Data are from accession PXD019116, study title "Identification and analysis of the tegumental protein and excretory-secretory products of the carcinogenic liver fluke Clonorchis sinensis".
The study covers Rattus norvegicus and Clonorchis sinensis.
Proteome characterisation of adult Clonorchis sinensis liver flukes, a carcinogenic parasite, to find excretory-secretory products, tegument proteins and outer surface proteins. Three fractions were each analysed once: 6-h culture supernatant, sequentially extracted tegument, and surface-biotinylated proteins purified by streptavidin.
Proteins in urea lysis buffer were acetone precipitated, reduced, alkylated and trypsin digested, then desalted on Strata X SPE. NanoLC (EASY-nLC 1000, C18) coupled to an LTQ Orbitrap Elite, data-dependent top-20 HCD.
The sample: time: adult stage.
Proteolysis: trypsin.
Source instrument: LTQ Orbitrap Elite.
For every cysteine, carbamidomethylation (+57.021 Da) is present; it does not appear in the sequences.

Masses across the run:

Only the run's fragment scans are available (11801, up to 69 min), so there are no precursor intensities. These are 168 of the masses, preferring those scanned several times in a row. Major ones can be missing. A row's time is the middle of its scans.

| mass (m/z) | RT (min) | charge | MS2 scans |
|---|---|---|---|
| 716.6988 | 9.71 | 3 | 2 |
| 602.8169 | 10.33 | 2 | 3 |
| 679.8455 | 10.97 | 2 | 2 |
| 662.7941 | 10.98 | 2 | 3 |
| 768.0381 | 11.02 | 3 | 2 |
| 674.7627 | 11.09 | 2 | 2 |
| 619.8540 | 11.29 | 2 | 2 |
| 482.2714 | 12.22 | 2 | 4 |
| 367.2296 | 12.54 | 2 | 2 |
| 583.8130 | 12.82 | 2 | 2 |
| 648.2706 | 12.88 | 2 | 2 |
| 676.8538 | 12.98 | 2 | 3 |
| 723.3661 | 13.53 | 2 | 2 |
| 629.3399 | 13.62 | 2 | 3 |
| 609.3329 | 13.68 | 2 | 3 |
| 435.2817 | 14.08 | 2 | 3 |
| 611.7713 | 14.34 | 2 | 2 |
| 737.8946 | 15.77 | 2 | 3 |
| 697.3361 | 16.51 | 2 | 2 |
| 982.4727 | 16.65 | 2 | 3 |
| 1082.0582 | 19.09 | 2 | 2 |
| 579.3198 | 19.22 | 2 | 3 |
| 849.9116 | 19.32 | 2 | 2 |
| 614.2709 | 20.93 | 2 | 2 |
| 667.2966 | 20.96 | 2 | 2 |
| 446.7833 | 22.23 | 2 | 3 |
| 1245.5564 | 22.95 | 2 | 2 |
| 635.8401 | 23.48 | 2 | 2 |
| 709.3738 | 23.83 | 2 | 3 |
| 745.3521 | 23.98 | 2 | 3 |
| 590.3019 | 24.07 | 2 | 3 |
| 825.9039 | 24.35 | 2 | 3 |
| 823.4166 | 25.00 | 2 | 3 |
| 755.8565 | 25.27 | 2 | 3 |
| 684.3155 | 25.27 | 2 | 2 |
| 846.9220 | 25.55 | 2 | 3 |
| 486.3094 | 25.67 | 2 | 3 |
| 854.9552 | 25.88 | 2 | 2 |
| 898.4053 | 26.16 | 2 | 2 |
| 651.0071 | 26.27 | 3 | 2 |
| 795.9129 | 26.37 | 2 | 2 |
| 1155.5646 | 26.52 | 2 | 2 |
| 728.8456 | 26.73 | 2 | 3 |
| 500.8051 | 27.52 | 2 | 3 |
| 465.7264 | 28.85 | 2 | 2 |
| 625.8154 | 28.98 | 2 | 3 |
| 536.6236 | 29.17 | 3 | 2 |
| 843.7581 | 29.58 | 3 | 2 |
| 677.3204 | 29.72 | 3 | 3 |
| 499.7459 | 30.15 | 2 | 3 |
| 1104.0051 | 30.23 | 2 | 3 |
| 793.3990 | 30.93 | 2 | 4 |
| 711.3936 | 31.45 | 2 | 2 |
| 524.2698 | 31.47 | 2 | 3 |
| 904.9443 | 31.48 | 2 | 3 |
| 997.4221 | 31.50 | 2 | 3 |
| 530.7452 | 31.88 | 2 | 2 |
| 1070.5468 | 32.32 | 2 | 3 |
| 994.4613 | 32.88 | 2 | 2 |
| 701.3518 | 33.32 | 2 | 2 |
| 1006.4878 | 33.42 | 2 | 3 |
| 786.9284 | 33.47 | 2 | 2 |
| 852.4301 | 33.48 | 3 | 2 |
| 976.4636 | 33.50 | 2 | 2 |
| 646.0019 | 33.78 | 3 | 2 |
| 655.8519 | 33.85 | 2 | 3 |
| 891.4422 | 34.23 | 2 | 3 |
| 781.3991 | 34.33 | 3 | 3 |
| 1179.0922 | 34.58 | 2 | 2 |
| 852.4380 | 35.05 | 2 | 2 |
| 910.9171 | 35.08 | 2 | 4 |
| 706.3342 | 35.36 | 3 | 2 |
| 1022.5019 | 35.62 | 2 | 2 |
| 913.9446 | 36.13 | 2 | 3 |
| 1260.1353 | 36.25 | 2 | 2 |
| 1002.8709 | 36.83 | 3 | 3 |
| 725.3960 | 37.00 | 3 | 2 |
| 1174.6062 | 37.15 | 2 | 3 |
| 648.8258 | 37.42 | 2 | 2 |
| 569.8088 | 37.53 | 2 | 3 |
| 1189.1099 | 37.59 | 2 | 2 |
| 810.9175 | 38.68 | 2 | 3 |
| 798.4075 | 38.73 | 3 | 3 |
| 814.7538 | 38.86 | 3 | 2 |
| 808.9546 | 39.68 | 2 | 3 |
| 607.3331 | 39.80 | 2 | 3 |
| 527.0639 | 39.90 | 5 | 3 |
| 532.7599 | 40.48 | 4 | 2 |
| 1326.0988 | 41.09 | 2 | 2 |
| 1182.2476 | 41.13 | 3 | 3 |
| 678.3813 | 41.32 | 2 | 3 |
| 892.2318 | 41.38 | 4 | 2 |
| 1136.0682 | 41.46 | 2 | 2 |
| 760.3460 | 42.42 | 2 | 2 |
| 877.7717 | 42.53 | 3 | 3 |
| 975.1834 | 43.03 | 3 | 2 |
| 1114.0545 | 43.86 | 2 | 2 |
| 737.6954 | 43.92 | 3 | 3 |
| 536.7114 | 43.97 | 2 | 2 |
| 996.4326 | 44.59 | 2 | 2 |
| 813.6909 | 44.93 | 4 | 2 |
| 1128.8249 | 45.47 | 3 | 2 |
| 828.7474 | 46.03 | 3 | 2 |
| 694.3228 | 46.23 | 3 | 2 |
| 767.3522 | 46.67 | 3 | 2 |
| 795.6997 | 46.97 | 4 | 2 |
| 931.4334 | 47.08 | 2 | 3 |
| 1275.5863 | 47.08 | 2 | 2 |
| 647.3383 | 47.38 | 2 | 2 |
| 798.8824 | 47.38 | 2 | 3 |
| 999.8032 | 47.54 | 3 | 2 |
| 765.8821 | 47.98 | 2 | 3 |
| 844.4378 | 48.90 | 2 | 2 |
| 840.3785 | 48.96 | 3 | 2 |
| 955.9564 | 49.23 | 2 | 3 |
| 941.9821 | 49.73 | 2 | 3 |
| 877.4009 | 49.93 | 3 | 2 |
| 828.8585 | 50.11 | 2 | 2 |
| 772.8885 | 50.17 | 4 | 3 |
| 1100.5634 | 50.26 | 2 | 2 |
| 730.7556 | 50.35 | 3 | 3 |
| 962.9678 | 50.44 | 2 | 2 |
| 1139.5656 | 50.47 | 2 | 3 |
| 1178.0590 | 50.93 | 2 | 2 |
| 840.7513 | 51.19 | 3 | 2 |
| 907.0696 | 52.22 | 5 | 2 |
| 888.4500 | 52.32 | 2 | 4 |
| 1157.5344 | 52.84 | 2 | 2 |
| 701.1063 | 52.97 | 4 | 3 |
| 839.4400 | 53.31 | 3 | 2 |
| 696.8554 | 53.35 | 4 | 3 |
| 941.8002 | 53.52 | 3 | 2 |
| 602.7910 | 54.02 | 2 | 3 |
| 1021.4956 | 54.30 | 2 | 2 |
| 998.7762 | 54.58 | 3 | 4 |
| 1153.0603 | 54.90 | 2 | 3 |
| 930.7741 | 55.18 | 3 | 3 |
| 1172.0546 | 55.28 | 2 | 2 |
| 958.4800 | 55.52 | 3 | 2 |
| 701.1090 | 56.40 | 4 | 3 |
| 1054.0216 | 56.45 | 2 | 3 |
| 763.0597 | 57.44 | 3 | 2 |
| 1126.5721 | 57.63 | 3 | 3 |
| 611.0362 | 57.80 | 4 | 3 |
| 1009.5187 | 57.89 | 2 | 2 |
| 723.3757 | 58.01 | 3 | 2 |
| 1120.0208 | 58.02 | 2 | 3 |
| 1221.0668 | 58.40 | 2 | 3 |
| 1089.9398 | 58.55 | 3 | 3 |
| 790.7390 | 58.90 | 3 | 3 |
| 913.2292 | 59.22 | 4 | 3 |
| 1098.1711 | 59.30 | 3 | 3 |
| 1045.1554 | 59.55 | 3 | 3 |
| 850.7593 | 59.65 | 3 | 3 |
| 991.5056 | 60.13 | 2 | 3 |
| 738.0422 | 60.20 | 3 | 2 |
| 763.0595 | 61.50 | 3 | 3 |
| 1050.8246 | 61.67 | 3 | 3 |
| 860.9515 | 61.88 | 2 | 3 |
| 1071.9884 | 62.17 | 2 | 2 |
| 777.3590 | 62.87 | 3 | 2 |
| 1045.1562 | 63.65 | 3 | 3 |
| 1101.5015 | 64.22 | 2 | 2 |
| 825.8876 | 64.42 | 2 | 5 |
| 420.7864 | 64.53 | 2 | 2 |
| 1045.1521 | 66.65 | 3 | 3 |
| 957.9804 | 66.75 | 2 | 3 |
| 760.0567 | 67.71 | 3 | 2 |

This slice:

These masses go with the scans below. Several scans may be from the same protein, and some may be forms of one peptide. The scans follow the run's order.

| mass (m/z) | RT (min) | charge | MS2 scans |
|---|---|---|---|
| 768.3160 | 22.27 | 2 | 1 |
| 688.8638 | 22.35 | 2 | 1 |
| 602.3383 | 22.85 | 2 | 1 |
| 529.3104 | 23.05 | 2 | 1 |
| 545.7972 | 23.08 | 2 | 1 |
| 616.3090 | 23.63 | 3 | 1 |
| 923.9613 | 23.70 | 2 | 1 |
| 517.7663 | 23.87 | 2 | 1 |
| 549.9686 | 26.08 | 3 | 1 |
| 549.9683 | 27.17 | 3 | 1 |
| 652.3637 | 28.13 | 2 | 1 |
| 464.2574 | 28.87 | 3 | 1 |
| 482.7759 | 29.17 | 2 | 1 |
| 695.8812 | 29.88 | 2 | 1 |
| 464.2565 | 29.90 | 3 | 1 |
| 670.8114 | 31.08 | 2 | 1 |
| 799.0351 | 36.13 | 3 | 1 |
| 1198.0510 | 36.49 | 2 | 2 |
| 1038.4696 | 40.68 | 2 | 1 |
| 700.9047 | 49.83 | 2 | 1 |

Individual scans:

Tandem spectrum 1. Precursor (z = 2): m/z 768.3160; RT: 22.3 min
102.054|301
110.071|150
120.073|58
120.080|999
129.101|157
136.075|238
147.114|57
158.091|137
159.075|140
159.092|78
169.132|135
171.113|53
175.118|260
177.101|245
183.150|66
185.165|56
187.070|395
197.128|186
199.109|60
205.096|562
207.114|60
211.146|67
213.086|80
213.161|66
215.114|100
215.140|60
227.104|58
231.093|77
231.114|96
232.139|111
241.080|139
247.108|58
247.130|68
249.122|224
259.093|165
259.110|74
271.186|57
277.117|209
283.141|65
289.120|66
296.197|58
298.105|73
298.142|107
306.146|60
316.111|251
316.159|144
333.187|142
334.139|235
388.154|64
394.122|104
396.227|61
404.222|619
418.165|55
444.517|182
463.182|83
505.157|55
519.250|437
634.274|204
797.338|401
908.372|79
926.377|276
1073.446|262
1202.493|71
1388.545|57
Hits:
1) FGEEFEYDDATGR [99%]
From: 14 kDa fatty acid-binding protein (CSKR_110663, A0A8T1MT29)
Marked peaks:
102.054  E immonium
120.080  F immonium
136.075  Y immonium
158.091  y1-NH3
159.075  internal TG
175.118  y1
177.101  a2
187.070  internal GE
205.096  b2
215.114  y2-NH3
232.139  y2
241.080  internal EE-H2O
249.122  internal EF-CO
259.093  internal EE
277.117  internal EF
306.146  a3
316.111  internal GEE
316.159  y3-NH3
333.187  y3
334.139  b3
394.122  internal YDD
404.222  y4
463.182  b4
519.250  y5
634.274  y6
797.338  y7
908.372  y8-H2O
926.377  y8
1073.446  y9
1202.493  y10
1388.545  y12

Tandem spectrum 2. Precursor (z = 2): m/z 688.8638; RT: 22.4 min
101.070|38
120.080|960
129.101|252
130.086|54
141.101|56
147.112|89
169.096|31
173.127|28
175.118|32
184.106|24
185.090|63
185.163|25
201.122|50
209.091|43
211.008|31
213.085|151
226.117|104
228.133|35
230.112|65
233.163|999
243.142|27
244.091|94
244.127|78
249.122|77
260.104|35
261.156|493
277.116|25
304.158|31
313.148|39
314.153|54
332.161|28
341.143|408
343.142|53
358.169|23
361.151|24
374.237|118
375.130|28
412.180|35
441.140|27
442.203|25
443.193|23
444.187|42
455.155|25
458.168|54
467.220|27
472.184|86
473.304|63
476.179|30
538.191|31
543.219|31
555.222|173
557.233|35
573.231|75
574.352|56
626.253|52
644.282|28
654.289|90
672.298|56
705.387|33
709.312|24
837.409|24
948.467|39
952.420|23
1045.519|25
Hits:
1) FIAPDQMTVINK [99%]
From: 14 kDa fatty acid-binding protein (CSKR_110663, A0A8T1MT29)
Marked peaks:
101.070  Q immonium
120.080  F immonium
129.101  y1-H2O
130.086  y1-NH3
141.101  internal AP-CO
147.112  y1
169.096  internal AP
173.127  internal TV-CO
185.090  internal PD-CO
201.122  internal TV
213.085  internal PD
228.133  internal IN
233.163  a2
243.142  b2-H2O
244.091  internal DQ
244.127  y2-NH3
260.104  internal QM
261.156  b2
314.153  internal MTV-H2O
332.161  internal MTV
341.143  internal PDQ
343.142  internal QMT-H2O
361.151  internal QMT
374.237  y3
375.130  internal DQM
412.180  internal APDQ
472.184  internal PDQM
473.304  y4
476.179  internal DQMT
573.231  internal PDQMT
574.352  y5
672.298  internal PDQMTV
705.387  y6
948.467  y8
1045.519  y9

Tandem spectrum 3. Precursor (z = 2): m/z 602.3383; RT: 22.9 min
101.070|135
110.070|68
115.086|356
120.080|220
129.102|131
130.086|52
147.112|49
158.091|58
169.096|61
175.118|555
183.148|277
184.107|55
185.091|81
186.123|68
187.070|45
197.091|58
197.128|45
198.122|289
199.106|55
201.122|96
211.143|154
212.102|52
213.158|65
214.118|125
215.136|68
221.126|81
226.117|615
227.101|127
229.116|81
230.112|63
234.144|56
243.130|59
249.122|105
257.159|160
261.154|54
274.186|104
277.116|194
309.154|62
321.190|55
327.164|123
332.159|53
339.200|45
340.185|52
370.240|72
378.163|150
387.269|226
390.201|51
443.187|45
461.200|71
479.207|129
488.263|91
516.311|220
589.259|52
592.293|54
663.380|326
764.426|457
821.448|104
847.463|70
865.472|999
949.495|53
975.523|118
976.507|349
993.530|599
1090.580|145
Hits:
1) LPQTTFEIVR [99%]
From: 14 kDa fatty acid-binding protein (CSKR_110663, A0A8T1MT29)
Marked peaks:
101.070  Q immonium
120.080  F immonium
158.091  y1-NH3
175.118  y1
183.148  a2
198.122  internal PQ-CO
211.143  b2
212.102  internal QT-H2O
213.158  internal IV
215.136  internal EI-CO
221.126  internal TF-CO
226.117  internal PQ
230.112  internal QT
243.130  internal EI
249.122  internal TF
257.159  y2-NH3
274.186  y2
277.116  internal FE
309.154  internal PQT-H2O
321.190  b3-H2O
327.164  internal PQT
339.200  b3
370.240  y3-NH3
378.163  internal TFE
387.269  y3
390.201  internal FEI
479.207  internal TTFE
488.263  y8-H2O++
516.311  y4
663.380  y5
764.426  y6
847.463  y7-H2O
865.472  y7
975.523  y8-H2O
976.507  y8-NH3
993.530  y8
1090.580  y9

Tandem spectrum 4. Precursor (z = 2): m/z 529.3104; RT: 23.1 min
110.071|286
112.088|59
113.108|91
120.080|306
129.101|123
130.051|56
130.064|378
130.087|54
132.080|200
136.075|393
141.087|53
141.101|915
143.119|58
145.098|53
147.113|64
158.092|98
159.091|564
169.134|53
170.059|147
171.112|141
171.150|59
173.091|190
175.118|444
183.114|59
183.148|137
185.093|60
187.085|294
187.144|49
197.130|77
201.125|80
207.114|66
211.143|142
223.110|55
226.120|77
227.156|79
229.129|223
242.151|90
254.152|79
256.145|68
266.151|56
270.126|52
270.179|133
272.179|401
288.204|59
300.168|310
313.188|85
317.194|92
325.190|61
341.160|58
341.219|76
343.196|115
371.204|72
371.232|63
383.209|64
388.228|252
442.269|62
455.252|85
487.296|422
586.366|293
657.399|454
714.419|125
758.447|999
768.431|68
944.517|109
Hits:
1) LWTAVVAAAR [99%]
From: Uncharacterized protein (CSKR_200262, Q8MXC3)
Marked peaks:
112.088  R-NH3 immonium
143.119  internal AV-CO
158.092  y1-NH3
159.091  W immonium
171.112  internal AV
173.091  internal TA
175.118  y1
229.129  y2-NH3
270.179  internal AVV
300.168  b2
313.188  internal VAAA
317.194  y3
371.204  y4-NH3
383.209  b3-H2O
388.228  y4
487.296  y5
586.366  y6
657.399  y7
758.447  y8
944.517  y9

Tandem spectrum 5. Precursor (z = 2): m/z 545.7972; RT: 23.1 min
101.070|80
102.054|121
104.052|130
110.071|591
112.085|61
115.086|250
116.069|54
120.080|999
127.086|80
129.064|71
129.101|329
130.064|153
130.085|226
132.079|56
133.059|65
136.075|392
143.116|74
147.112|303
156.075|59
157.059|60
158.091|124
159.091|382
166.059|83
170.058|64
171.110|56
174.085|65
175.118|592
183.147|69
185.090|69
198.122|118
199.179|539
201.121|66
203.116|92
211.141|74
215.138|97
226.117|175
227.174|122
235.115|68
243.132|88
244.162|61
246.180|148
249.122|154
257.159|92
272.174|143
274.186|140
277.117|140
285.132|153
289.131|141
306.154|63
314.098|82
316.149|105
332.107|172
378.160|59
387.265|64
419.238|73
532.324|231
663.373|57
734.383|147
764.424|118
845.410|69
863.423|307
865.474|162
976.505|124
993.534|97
Compared with scan 3, this peptide measures about 113.08 Da lighter. The peaks in common include that scan's y1, y2, y3, y5, y6, y7 and y8. Shifted by that mass: scan 3's b3 to 226.117 (b2 here).
Hits:
1) PQTTFEIVR [99%]
From: 14 kDa fatty acid-binding protein (CSKR_110663, A0A8T1MT29)
Marked peaks:
101.070  Q immonium
102.054  E immonium
112.085  R-NH3 immonium
120.080  F immonium
158.091  y1-NH3
175.118  y1
198.122  a2
226.117  b2
257.159  y2-NH3
274.186  y2
378.160  internal TFE
387.265  y3
663.373  y5
764.424  y6
865.474  y7
976.505  y8-NH3
993.534  y8

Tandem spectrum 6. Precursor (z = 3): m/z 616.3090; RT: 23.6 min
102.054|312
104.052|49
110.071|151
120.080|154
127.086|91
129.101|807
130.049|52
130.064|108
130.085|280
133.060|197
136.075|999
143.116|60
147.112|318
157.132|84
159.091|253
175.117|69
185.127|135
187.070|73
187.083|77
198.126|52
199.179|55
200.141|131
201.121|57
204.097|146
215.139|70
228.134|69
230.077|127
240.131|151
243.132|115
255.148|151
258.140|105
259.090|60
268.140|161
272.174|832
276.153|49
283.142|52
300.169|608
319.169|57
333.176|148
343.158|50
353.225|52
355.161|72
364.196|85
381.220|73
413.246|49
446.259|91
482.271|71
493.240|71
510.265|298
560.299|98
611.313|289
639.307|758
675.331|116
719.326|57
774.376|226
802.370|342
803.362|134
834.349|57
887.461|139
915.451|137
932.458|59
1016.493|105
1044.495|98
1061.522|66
Hits:
1) (-17.03)-QRIEEYLEKDNLGEK [99%]
From: Uncharacterized protein (CSKR_200262, Q8MXC3)
Marked peaks:
102.054  E immonium
129.101  y1-H2O
130.085  y1-NH3
136.075  Y immonium
147.112  y1
258.140  y2-H2O
268.140  b2
276.153  y2
333.176  y3
343.158  internal DNL
353.225  a3
364.196  b3-NH3
381.220  b3
446.259  y4
482.271  a4
493.240  b4-NH3
510.265  b4
560.299  y5
611.313  a5
639.307  b5
675.331  y6
774.376  a6
802.370  b6
887.461  a7
915.451  b7
932.458  y8
1016.493  a8
1044.495  b8

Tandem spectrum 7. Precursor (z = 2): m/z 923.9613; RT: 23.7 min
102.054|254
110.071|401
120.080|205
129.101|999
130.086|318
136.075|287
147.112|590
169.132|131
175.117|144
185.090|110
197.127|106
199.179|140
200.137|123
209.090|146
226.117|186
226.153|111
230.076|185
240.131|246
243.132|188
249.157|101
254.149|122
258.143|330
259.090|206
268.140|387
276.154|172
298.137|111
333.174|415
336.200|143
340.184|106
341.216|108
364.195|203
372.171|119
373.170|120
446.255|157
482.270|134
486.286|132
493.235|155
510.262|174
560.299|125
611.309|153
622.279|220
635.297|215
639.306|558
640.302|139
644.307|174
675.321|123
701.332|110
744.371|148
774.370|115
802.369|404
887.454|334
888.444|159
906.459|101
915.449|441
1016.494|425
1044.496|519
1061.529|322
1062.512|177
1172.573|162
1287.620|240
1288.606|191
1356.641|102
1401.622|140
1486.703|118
Same neutral mass as scan 6, in a different charge state and at about the same time. The peaks in common include that scan's b7, b8, y1, y2, y3, y4, y5 and y6.
Hits:
1) (-17.03)-QRIEEYLEKDNLGEK [99%]
From: Uncharacterized protein (CSKR_200262, Q8MXC3)
Marked peaks:
102.054  E immonium
129.101  y1-H2O
130.086  y1-NH3
136.075  Y immonium
147.112  y1
230.076  internal DN
243.132  internal IE
258.143  y2-H2O
259.090  internal EE
268.140  b2
276.154  y2
333.174  y3
364.195  b3-NH3
372.171  internal IEE
373.170  internal EKD
446.255  y4
482.270  a4
493.235  b4-NH3
510.262  b4
560.299  y5
611.309  a5
622.279  b5-NH3
635.297  b10-H2O++
639.306  b5
644.307  b10++
675.321  y6
701.332  b11++
774.370  a6
802.369  b6
887.454  a7
915.449  b7
1016.494  a8
1044.496  b8
1172.573  b9
1287.620  b10

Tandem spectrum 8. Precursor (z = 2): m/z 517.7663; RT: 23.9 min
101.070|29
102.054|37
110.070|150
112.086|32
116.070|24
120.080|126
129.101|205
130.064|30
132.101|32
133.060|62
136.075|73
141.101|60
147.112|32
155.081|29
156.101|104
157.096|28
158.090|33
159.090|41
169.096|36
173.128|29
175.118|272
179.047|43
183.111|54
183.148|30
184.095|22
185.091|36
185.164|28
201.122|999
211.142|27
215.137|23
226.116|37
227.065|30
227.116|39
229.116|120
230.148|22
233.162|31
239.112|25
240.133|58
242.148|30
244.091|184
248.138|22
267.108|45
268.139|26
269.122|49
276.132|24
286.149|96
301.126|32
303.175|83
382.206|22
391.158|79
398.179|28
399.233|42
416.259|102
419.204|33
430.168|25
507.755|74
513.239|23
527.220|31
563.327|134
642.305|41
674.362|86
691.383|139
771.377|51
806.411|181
Hits:
1) DIDQFLQR [99%]
From: Tegument antigen (CSKR_100328, A0A8T1MJ17)
Marked peaks:
101.070  Q immonium
112.086  R-NH3 immonium
120.080  F immonium
158.090  y1-NH3
175.118  y1
201.122  a2
229.116  b2
242.148  internal LQ
244.091  internal DQ
248.138  internal QF-CO
276.132  internal QF
286.149  y2-NH3
303.175  y2
391.158  internal DQF
399.233  y3-NH3
416.259  y3
563.327  y4
674.362  y5-NH3
691.383  y5
806.411  y6

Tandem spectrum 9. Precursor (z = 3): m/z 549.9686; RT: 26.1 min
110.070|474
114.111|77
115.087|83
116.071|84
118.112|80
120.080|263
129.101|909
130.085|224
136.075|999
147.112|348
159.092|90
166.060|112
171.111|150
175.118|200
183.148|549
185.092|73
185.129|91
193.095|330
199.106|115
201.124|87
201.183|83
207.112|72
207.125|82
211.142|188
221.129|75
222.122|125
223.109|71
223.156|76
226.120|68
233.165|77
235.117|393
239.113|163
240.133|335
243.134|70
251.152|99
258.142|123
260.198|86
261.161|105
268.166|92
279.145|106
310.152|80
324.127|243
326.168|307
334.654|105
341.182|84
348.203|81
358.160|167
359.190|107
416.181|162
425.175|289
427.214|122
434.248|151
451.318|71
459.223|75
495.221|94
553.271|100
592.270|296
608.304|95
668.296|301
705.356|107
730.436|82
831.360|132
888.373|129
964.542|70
Hits:
1) EKTPLDPHLEDLIK [99%]
From: Endophilin-B1 (CSKR_103167, A0A3R7CWF3)
Marked peaks:
110.070  H immonium
129.101  y1-H2O
130.085  y1-NH3
147.112  y1
240.133  b2-H2O
258.142  b2
260.198  y2
341.182  b3-H2O
359.190  b3
434.248  y7++
730.436  y6
964.542  y8

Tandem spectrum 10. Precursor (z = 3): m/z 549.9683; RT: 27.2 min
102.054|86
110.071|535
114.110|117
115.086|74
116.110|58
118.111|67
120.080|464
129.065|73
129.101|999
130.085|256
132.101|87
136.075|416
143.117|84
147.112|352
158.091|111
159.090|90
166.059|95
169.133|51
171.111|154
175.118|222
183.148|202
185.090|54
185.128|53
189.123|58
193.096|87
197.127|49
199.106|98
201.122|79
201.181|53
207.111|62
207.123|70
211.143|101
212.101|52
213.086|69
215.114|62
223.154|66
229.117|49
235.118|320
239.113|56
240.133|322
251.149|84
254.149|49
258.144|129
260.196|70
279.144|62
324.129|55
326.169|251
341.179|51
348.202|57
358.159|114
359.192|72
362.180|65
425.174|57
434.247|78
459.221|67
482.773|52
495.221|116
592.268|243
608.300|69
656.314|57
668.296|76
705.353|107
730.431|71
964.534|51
Same precursor as scan 9. Recurring here: scan 9's b2, b3, y1, y2, y6, y7++ and y8.
Hits:
1) EKTPLDPHLEDLIK [99%]
From: Endophilin-B1 (CSKR_103167, A0A3R7CWF3)
Marked peaks:
102.054  a1
110.071  H immonium
129.101  y1-H2O
130.085  y1-NH3
147.112  y1
240.133  b2-H2O
258.144  b2
260.196  y2
326.169  internal PLD
341.179  b3-H2O
348.202  internal PHL
358.159  internal LED
359.192  b3
434.247  y7++
482.773  y8++
495.221  internal HLED
592.268  internal PHLED
705.353  internal PHLEDL
730.431  y6
964.534  y8

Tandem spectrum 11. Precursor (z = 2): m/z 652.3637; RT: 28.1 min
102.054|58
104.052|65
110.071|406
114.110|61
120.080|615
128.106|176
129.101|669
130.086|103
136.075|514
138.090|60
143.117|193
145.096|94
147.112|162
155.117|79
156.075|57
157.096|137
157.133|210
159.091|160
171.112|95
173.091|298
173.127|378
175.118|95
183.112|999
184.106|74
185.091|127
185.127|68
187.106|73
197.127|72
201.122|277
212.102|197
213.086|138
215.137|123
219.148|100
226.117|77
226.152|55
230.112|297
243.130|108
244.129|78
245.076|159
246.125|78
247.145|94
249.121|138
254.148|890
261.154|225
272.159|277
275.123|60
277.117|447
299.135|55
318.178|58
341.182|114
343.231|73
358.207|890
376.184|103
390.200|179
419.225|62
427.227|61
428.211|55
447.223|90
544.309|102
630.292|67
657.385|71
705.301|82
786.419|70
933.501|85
Hits:
1) VTAVFELVSPNK [99%]
From: 14 kDa fatty acid-binding protein (CSKR_110663, A0A8T1MT29)
Marked peaks:
102.054  E immonium
120.080  F immonium
129.101  y1-H2O
130.086  y1-NH3
143.117  internal AV-CO
145.096  internal TA-CO
147.112  y1
157.096  internal SP-CO
171.112  internal AV
173.091  internal TA
173.127  a2
183.112  b2-H2O
184.106  internal PN-CO
185.091  internal SP
187.106  internal VS
201.122  b2
212.102  internal PN
215.137  internal EL-CO
219.148  internal VF-CO
243.130  internal EL
244.129  y2-NH3
247.145  internal VF
249.121  internal FE-CO
254.148  b3-H2O
261.154  y2
272.159  b3
277.117  internal FE
299.135  internal SPN
318.178  internal AVF
341.182  y3-NH3
358.207  y3
376.184  internal VFE
390.200  internal FEL
419.225  internal TAVF
427.227  y4-H2O
428.211  y4-NH3
447.223  internal AVFE
544.309  y5
657.385  y6
933.501  y8

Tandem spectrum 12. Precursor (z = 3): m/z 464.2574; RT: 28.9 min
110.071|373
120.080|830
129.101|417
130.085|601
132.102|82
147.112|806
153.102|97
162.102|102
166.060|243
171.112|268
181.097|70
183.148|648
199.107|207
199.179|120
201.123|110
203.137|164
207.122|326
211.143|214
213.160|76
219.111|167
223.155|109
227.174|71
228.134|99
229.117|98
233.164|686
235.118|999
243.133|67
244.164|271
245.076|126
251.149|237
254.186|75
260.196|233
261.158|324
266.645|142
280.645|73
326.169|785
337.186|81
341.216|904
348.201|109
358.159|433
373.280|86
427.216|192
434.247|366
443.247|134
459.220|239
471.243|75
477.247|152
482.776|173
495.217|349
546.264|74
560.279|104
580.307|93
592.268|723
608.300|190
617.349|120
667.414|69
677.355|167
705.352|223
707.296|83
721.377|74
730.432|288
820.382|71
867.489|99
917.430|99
Against scan 10, this peptide measures about 257.13 Da lighter. Recurring here: that scan's y1, y2, y6, y7++ and y8++.
Hits:
1) TPLDPHLEDLIK [99%]
From: Endophilin-B1 (CSKR_103167, A0A3R7CWF3)
Marked peaks:
110.071  H immonium
129.101  y1-H2O
130.085  y1-NH3
147.112  y1
171.112  a2
181.097  b2-H2O
199.107  b2
260.196  y2
326.169  internal PLD
348.201  internal PHL
358.159  internal LED
373.280  y3
427.216  b4
434.247  y7++
471.243  internal LEDL
477.247  internal PHLE
482.776  y8++
495.217  internal HLED
560.279  internal PLDPH
592.268  internal PHLED
617.349  y5
705.352  internal PHLEDL
730.432  y6
867.489  y7

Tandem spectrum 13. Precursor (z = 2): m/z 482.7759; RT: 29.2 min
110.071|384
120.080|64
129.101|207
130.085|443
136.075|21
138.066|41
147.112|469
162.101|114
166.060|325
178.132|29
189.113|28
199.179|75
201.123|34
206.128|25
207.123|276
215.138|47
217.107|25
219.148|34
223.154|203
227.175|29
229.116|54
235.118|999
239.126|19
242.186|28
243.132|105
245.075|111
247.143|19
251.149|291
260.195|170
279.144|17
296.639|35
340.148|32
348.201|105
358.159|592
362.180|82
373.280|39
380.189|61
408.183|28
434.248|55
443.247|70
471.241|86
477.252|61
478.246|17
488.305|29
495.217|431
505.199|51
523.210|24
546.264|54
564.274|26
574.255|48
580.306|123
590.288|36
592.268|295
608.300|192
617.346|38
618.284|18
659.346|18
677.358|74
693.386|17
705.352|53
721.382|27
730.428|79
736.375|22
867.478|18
Compared with scan 12, this peptide measures about 426.21 Da lighter. The peaks in common include that scan's y1, y2, y3, y5, y6 and y7++.
Hits:
1) PHLEDLIK [99%]
From: Endophilin-B1 (CSKR_103167, A0A3R7CWF3)
Marked peaks:
110.071  H immonium
129.101  y1-H2O
130.085  y1-NH3
147.112  y1
199.179  internal LI-CO
201.123  internal DL-CO
207.123  a2
215.138  internal LE-CO
217.107  b2-H2O
223.154  internal HL-CO
227.175  internal LI
229.116  internal DL
235.118  b2
239.126  b4++
242.186  y2-H2O
243.132  internal LE
245.075  internal ED
251.149  internal HL
260.195  y2
296.639  b5++
340.148  internal LED-H2O
348.201  b3
358.159  internal LED
362.180  internal HLE-H2O
373.280  y3
380.189  internal HLE
434.248  y7++
471.241  internal LEDL
488.305  y4
495.217  internal HLED
564.274  a5
574.255  b5-H2O
592.268  b5
617.346  y5
677.358  a6
705.352  b6
730.428  y6

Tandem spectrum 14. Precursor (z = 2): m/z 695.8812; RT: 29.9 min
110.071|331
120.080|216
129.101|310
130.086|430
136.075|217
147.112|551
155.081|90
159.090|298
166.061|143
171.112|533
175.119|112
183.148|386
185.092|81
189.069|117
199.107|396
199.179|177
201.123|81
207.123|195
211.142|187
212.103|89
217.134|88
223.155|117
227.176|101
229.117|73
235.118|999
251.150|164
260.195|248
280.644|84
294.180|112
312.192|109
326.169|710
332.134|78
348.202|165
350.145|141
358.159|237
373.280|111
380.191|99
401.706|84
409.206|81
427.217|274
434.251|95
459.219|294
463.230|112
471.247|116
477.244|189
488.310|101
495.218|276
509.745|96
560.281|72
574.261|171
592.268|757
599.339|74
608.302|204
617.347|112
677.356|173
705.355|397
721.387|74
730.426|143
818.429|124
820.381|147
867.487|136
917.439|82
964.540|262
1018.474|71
Same neutral mass as scan 12, in a different charge state. The peaks in common include that scan's b4, y1, y2, y3, y5, y6, y7 and y7++.
Hits:
1) TPLDPHLEDLIK [99%]
From: Endophilin-B1 (CSKR_103167, A0A3R7CWF3)
Marked peaks:
110.071  H immonium
129.101  y1-H2O
130.086  y1-NH3
147.112  y1
171.112  a2
199.107  b2
260.195  y2
294.180  b3-H2O
312.192  b3
326.169  internal PLD
348.202  internal PHL
350.145  internal DPH
358.159  internal LED
373.280  y3
380.191  internal HLE
409.206  b4-H2O
427.217  b4
434.251  y7++
463.230  internal LDPH
477.244  internal PHLE
488.310  y4
495.218  internal HLED
509.745  b9++
560.281  internal PLDPH
592.268  internal PHLED
599.339  y5-H2O
617.347  y5
705.355  internal PHLEDL
730.426  y6
867.487  y7
964.540  y8
1018.474  b9

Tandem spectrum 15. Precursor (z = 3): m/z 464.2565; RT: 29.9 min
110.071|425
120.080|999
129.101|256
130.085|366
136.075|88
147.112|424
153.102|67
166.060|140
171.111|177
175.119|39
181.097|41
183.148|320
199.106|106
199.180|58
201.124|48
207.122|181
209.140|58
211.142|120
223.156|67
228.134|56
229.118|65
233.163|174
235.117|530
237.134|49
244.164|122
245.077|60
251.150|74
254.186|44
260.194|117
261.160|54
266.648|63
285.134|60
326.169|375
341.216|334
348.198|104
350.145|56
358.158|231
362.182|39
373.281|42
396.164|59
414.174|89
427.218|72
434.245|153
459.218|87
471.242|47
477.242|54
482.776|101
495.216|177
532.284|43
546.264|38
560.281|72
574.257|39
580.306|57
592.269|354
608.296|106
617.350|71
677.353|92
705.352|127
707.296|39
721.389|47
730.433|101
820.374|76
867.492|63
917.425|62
Same neutral mass as scan 14, at another charge and at about the same time. Shared peaks include that scan's b4, y1, y2, y3, y5, y6, y7 and y7++.
Hits:
1) TPLDPHLEDLIK [99%]
From: Endophilin-B1 (CSKR_103167, A0A3R7CWF3)
Marked peaks:
110.071  H immonium
129.101  y1-H2O
130.085  y1-NH3
147.112  y1
171.111  a2
181.097  b2-H2O
199.106  b2
260.194  y2
326.169  internal PLD
350.145  internal DPH
358.158  internal LED
373.281  y3
427.218  b4
434.245  y7++
471.242  internal LEDL
477.242  internal PHLE
482.776  y8++
495.216  internal HLED
560.281  internal PLDPH
592.269  internal PHLED
617.350  y5
705.352  internal PHLEDL
730.433  y6
867.492  y7

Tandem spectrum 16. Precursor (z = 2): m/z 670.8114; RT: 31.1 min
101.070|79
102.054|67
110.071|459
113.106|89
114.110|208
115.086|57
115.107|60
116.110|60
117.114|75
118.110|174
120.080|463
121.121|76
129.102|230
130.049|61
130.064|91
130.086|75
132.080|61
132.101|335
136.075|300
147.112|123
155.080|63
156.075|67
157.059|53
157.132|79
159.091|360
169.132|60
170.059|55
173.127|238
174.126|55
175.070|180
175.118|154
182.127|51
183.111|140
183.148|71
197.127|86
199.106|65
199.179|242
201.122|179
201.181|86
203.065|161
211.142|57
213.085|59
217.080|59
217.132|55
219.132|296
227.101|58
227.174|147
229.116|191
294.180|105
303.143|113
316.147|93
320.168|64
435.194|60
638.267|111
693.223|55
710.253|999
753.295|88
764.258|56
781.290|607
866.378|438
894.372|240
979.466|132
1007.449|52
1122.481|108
Hits:
1) YRDCDAILDSL [99%]
From: Uncharacterized protein (CSKR_201538, A0A8T1MSW8)
Marked peaks:
132.101  y1
136.075  Y immonium
201.122  y2-H2O
219.132  y2
303.143  b2-NH3
316.147  y3-H2O
320.168  b2
435.194  b3
693.223  b5-NH3
710.253  b5
753.295  a6
764.258  b6-NH3
781.290  b6
866.378  a7
894.372  b7
979.466  a8
1007.449  b8
1122.481  b9

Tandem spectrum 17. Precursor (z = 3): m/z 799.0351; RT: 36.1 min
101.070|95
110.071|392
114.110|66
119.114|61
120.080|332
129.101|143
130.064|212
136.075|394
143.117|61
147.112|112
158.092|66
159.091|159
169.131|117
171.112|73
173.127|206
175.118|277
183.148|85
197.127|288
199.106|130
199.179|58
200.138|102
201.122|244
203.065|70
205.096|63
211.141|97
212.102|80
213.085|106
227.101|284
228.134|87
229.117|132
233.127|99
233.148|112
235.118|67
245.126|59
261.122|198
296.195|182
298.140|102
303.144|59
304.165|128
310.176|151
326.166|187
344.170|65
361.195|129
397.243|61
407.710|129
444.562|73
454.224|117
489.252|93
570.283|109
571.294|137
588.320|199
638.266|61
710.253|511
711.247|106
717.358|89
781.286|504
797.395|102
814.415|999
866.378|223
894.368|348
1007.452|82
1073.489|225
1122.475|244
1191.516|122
Compared with scan 16, this peptide measures about 1054.48 Da heavier. Shared peaks include scan 16's b5, b6, b7, b8 and b9.
Hits:
1) YRDCDAILDSLGSDPEVQWR [99%]
From: Uncharacterized protein (CSKR_201538, A0A8T1MSW8)
Marked peaks:
101.070  Q immonium
136.075  Y immonium
143.117  internal LG-CO
158.092  y1-NH3
159.091  W immonium
171.112  internal LG
173.127  internal SL-CO
175.118  y1
199.106  internal PE-CO
200.138  internal VQ-CO
201.122  internal SL
203.065  internal DS
213.085  internal DP
227.101  internal PE
228.134  internal VQ
229.117  internal LD
245.126  y3++
303.144  b2-NH3
326.166  internal PEV
344.170  y2-NH3
361.195  y2
407.710  y6++
454.224  internal PEVQ
489.252  y3
571.294  y4-NH3
588.320  y4
710.253  b5
717.358  y5
781.286  b6
814.415  y6
866.378  a7
894.368  b7
1007.452  b8
1073.489  y9
1122.475  b9

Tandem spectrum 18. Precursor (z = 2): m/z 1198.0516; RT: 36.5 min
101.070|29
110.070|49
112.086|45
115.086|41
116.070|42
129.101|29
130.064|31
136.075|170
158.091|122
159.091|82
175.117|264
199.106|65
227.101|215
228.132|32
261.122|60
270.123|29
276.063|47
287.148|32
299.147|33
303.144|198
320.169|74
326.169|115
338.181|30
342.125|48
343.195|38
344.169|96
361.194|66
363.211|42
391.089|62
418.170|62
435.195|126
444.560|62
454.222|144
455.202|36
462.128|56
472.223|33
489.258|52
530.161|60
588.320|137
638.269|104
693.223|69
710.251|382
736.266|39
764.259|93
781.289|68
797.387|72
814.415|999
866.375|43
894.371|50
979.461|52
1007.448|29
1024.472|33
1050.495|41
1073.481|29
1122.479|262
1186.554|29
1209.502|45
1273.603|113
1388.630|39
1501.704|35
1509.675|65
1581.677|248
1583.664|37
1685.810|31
Same neutral mass as scan 17, at another charge and at about the same time. Recurring here: that scan's b8, b9, y1, y2, y3, y4, y6 and y9.
Hits:
1) YRDCDAILDSLGSDPEVQWR [99%]
From: Uncharacterized protein (CSKR_201538, A0A8T1MSW8)
Marked peaks:
101.070  Q immonium
112.086  R-NH3 immonium
136.075  Y immonium
158.091  y1-NH3
159.091  W immonium
175.117  y1
199.106  internal PE-CO
227.101  internal PE
228.132  internal VQ
276.063  internal DC
303.144  b2-NH3
320.169  b2
326.169  internal PEV
342.125  internal DPE
344.169  y2-NH3
361.194  y2
391.089  internal DCD
418.170  b3-NH3
435.195  b3
454.222  internal PEVQ
462.128  internal DCDA
472.223  y3-NH3
489.258  y3
588.320  y4
693.223  b5-NH3
710.251  b5
764.259  b6-NH3
781.289  b6
797.387  y6-NH3
814.415  y6
866.375  a7
894.371  b7
979.461  a8
1007.448  b8
1073.481  y9
1122.479  b9
1209.502  b10
1273.603  y11
1388.630  y12
1501.704  y13
1581.677  b14

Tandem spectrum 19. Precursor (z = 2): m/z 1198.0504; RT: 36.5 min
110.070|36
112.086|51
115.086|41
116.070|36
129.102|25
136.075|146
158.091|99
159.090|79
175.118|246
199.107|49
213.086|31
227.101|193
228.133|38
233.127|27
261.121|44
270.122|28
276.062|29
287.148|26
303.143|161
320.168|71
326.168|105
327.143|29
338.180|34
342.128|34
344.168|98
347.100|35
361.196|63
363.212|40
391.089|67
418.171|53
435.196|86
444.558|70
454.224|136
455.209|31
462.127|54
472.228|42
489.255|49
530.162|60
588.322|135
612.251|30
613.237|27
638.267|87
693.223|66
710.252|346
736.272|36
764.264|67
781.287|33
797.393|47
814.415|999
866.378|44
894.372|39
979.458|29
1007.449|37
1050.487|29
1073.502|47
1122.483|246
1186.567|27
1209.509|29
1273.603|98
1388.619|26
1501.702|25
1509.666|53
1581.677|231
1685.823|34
Same precursor as scan 18 and at about the same time. Shared peaks include that scan's y2, y3, y4, y6, y9, y11, y12 and y13.
Hits:
1) YRDCDAILDSLGSDPEVQWR [99%]
From: Uncharacterized protein (CSKR_201538, A0A8T1MSW8)
Marked peaks:
112.086  R-NH3 immonium
136.075  Y immonium
158.091  y1-NH3
159.090  W immonium
175.118  y1
199.107  internal PE-CO
213.086  internal DP
227.101  internal PE
228.133  internal VQ
276.062  internal DC
303.143  b2-NH3
320.168  b2
326.168  internal PEV
342.128  internal DPE
344.168  y2-NH3
347.100  internal CDA
361.196  y2
391.089  internal DCD
418.171  b3-NH3
435.196  b3
454.224  internal PEVQ
462.127  internal DCDA
472.228  y3-NH3
489.255  y3
588.322  y4
693.223  b5-NH3
710.252  b5
764.264  b6-NH3
781.287  b6
797.393  y6-NH3
814.415  y6
866.378  a7
894.372  b7
979.458  a8
1007.449  b8
1073.502  y9
1122.483  b9
1186.567  y10
1209.509  b10
1273.603  y11
1388.619  y12
1501.702  y13
1581.677  b14
1685.823  y15

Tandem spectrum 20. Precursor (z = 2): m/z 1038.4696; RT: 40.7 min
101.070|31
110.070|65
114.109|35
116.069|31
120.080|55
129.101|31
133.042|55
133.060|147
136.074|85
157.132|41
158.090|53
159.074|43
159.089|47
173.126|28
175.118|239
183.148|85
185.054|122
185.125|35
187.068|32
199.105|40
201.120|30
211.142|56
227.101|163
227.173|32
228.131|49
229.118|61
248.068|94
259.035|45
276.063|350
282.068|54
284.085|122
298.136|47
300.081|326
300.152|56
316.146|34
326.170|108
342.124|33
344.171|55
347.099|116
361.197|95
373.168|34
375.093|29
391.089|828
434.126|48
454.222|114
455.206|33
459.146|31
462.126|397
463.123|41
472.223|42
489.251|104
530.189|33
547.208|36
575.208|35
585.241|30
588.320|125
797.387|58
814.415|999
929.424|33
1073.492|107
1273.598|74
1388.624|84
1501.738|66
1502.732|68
Relative to scan 17, this peptide measures about 319.16 Da lighter. The peaks in common include that scan's y1, y2, y3, y4, y6 and y9. Shifted by that mass: that scan's b5 to 391.089 (b3 here), b6 to 462.126 (b4 here), b7 to 575.208 (b5 here).
Hits:
1) DCDAILDSLGSDPEVQWR [99%]
From: Uncharacterized protein (CSKR_201538, A0A8T1MSW8)
Marked peaks:
101.070  Q immonium
133.042  C(cam) immonium
157.132  internal AI-CO
158.090  y1-NH3
159.074  internal DA-CO
159.089  W immonium
173.126  internal SL-CO
175.118  y1
185.125  internal AI
187.068  internal DA
199.105  internal PE-CO
201.120  internal SL
227.101  internal PE
227.173  internal IL
228.131  internal VQ
229.118  internal LD
248.068  a2
276.063  b2
298.136  internal LDS-H2O
300.152  internal DAI
316.146  internal LDS
326.170  internal PEV
342.124  internal DPE
344.171  y2-NH3
347.099  internal CDA
361.197  y2
373.168  internal DSLG
391.089  b3
462.126  b4
472.223  y3-NH3
489.251  y3
575.208  b5
588.320  y4
797.387  y6-NH3
814.415  y6
1073.492  y9
1273.598  y11
1388.624  y12

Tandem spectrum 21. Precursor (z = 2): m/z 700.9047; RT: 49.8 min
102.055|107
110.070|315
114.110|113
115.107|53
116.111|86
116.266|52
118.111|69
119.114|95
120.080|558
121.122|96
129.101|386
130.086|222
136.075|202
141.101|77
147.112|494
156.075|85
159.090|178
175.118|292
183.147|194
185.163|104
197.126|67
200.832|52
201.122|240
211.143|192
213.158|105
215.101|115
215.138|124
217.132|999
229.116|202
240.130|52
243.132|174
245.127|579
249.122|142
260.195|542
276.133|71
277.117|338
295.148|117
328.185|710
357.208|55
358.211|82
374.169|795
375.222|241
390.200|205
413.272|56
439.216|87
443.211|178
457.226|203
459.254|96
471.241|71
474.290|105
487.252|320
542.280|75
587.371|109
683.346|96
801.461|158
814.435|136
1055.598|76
Hits:
1) IPFEIVDLVDLK [99%]
From: UDP-glucose 4-epimerase (CSKR_111654, A0A419Q6X1)
Marked peaks:
102.055  E immonium
120.080  F immonium
129.101  y1-H2O
130.086  y1-NH3
147.112  y1
183.147  a2
211.143  b2
260.195  y2
328.185  internal IVD
357.208  y3-H2O
358.211  b3
374.169  internal PFE
375.222  y3
390.200  internal FEI
443.211  internal DLVD
457.226  internal EIVD
474.290  y4
487.252  b4
587.371  y5
801.461  y7
814.435  b7

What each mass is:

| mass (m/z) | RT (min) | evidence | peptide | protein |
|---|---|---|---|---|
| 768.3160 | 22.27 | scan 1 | FGEEFEYDDATGR | 14 kDa fatty acid-binding protein (A0A8T1MT29) |
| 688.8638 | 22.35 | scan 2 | FIAPDQMTVINK | 14 kDa fatty acid-binding protein (A0A8T1MT29) |
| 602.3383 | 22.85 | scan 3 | LPQTTFEIVR | 14 kDa fatty acid-binding protein (A0A8T1MT29) |
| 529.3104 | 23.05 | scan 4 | LWTAVVAAAR | Uncharacterized protein (Q8MXC3) |
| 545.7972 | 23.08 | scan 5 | PQTTFEIVR | 14 kDa fatty acid-binding protein (A0A8T1MT29) |
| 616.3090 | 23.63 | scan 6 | (-17.03)-QRIEEYLEKDNLGEK | Uncharacterized protein (Q8MXC3) |
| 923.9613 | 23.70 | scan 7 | (-17.03)-QRIEEYLEKDNLGEK | Uncharacterized protein (Q8MXC3) |
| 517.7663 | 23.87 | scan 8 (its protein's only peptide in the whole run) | DIDQFLQR | Tegument antigen (A0A8T1MJ17) (rests on one peptide) |
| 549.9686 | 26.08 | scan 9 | EKTPLDPHLEDLIK | Endophilin-B1 (A0A3R7CWF3) |
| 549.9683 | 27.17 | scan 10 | EKTPLDPHLEDLIK | Endophilin-B1 (A0A3R7CWF3) |
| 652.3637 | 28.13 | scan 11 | VTAVFELVSPNK | 14 kDa fatty acid-binding protein (A0A8T1MT29) |
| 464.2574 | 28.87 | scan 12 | TPLDPHLEDLIK | Endophilin-B1 (A0A3R7CWF3) |
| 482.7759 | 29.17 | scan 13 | PHLEDLIK | Endophilin-B1 (A0A3R7CWF3) |
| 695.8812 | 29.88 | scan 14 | TPLDPHLEDLIK | Endophilin-B1 (A0A3R7CWF3) |
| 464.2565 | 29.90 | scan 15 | TPLDPHLEDLIK | Endophilin-B1 (A0A3R7CWF3) |
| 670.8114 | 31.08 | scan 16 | YRDCDAILDSL | Uncharacterized protein (A0A8T1MSW8) |
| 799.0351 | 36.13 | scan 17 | YRDCDAILDSLGSDPEVQWR | Uncharacterized protein (A0A8T1MSW8) |
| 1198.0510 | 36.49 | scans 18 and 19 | YRDCDAILDSLGSDPEVQWR | Uncharacterized protein (A0A8T1MSW8) |
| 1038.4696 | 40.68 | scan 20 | DCDAILDSLGSDPEVQWR | Uncharacterized protein (A0A8T1MSW8) |
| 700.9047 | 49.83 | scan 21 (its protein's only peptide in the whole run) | IPFEIVDLVDLK | UDP-glucose 4-epimerase (A0A419Q6X1) (rests on one peptide) |

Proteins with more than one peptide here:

- Scans 1, 2, 3, 5 and 11: 5 peptides of 14 kDa fatty acid-binding protein (CSKR_110663, A0A8T1MT29). These scans cover residues 44-55, 67-79, 81-92 and 99-108 of its 137 residues.
- Scans 4, 6 and 7: 2 peptides of Uncharacterized protein (CSKR_200262, Q8MXC3). These scans cover residues 37-46 and 54-68 of its 90 residues.
- Scans 9, 10, 12, 13, 14 and 15: 3 peptides of Endophilin-B1 (CSKR_103167, A0A3R7CWF3). These scans cover residues 31-44 of its 247 residues.
- Scans 16, 17, 18, 19 and 20: 3 peptides of Uncharacterized protein (CSKR_201538, A0A8T1MSW8). These scans cover residues 17-36 of its 112 residues.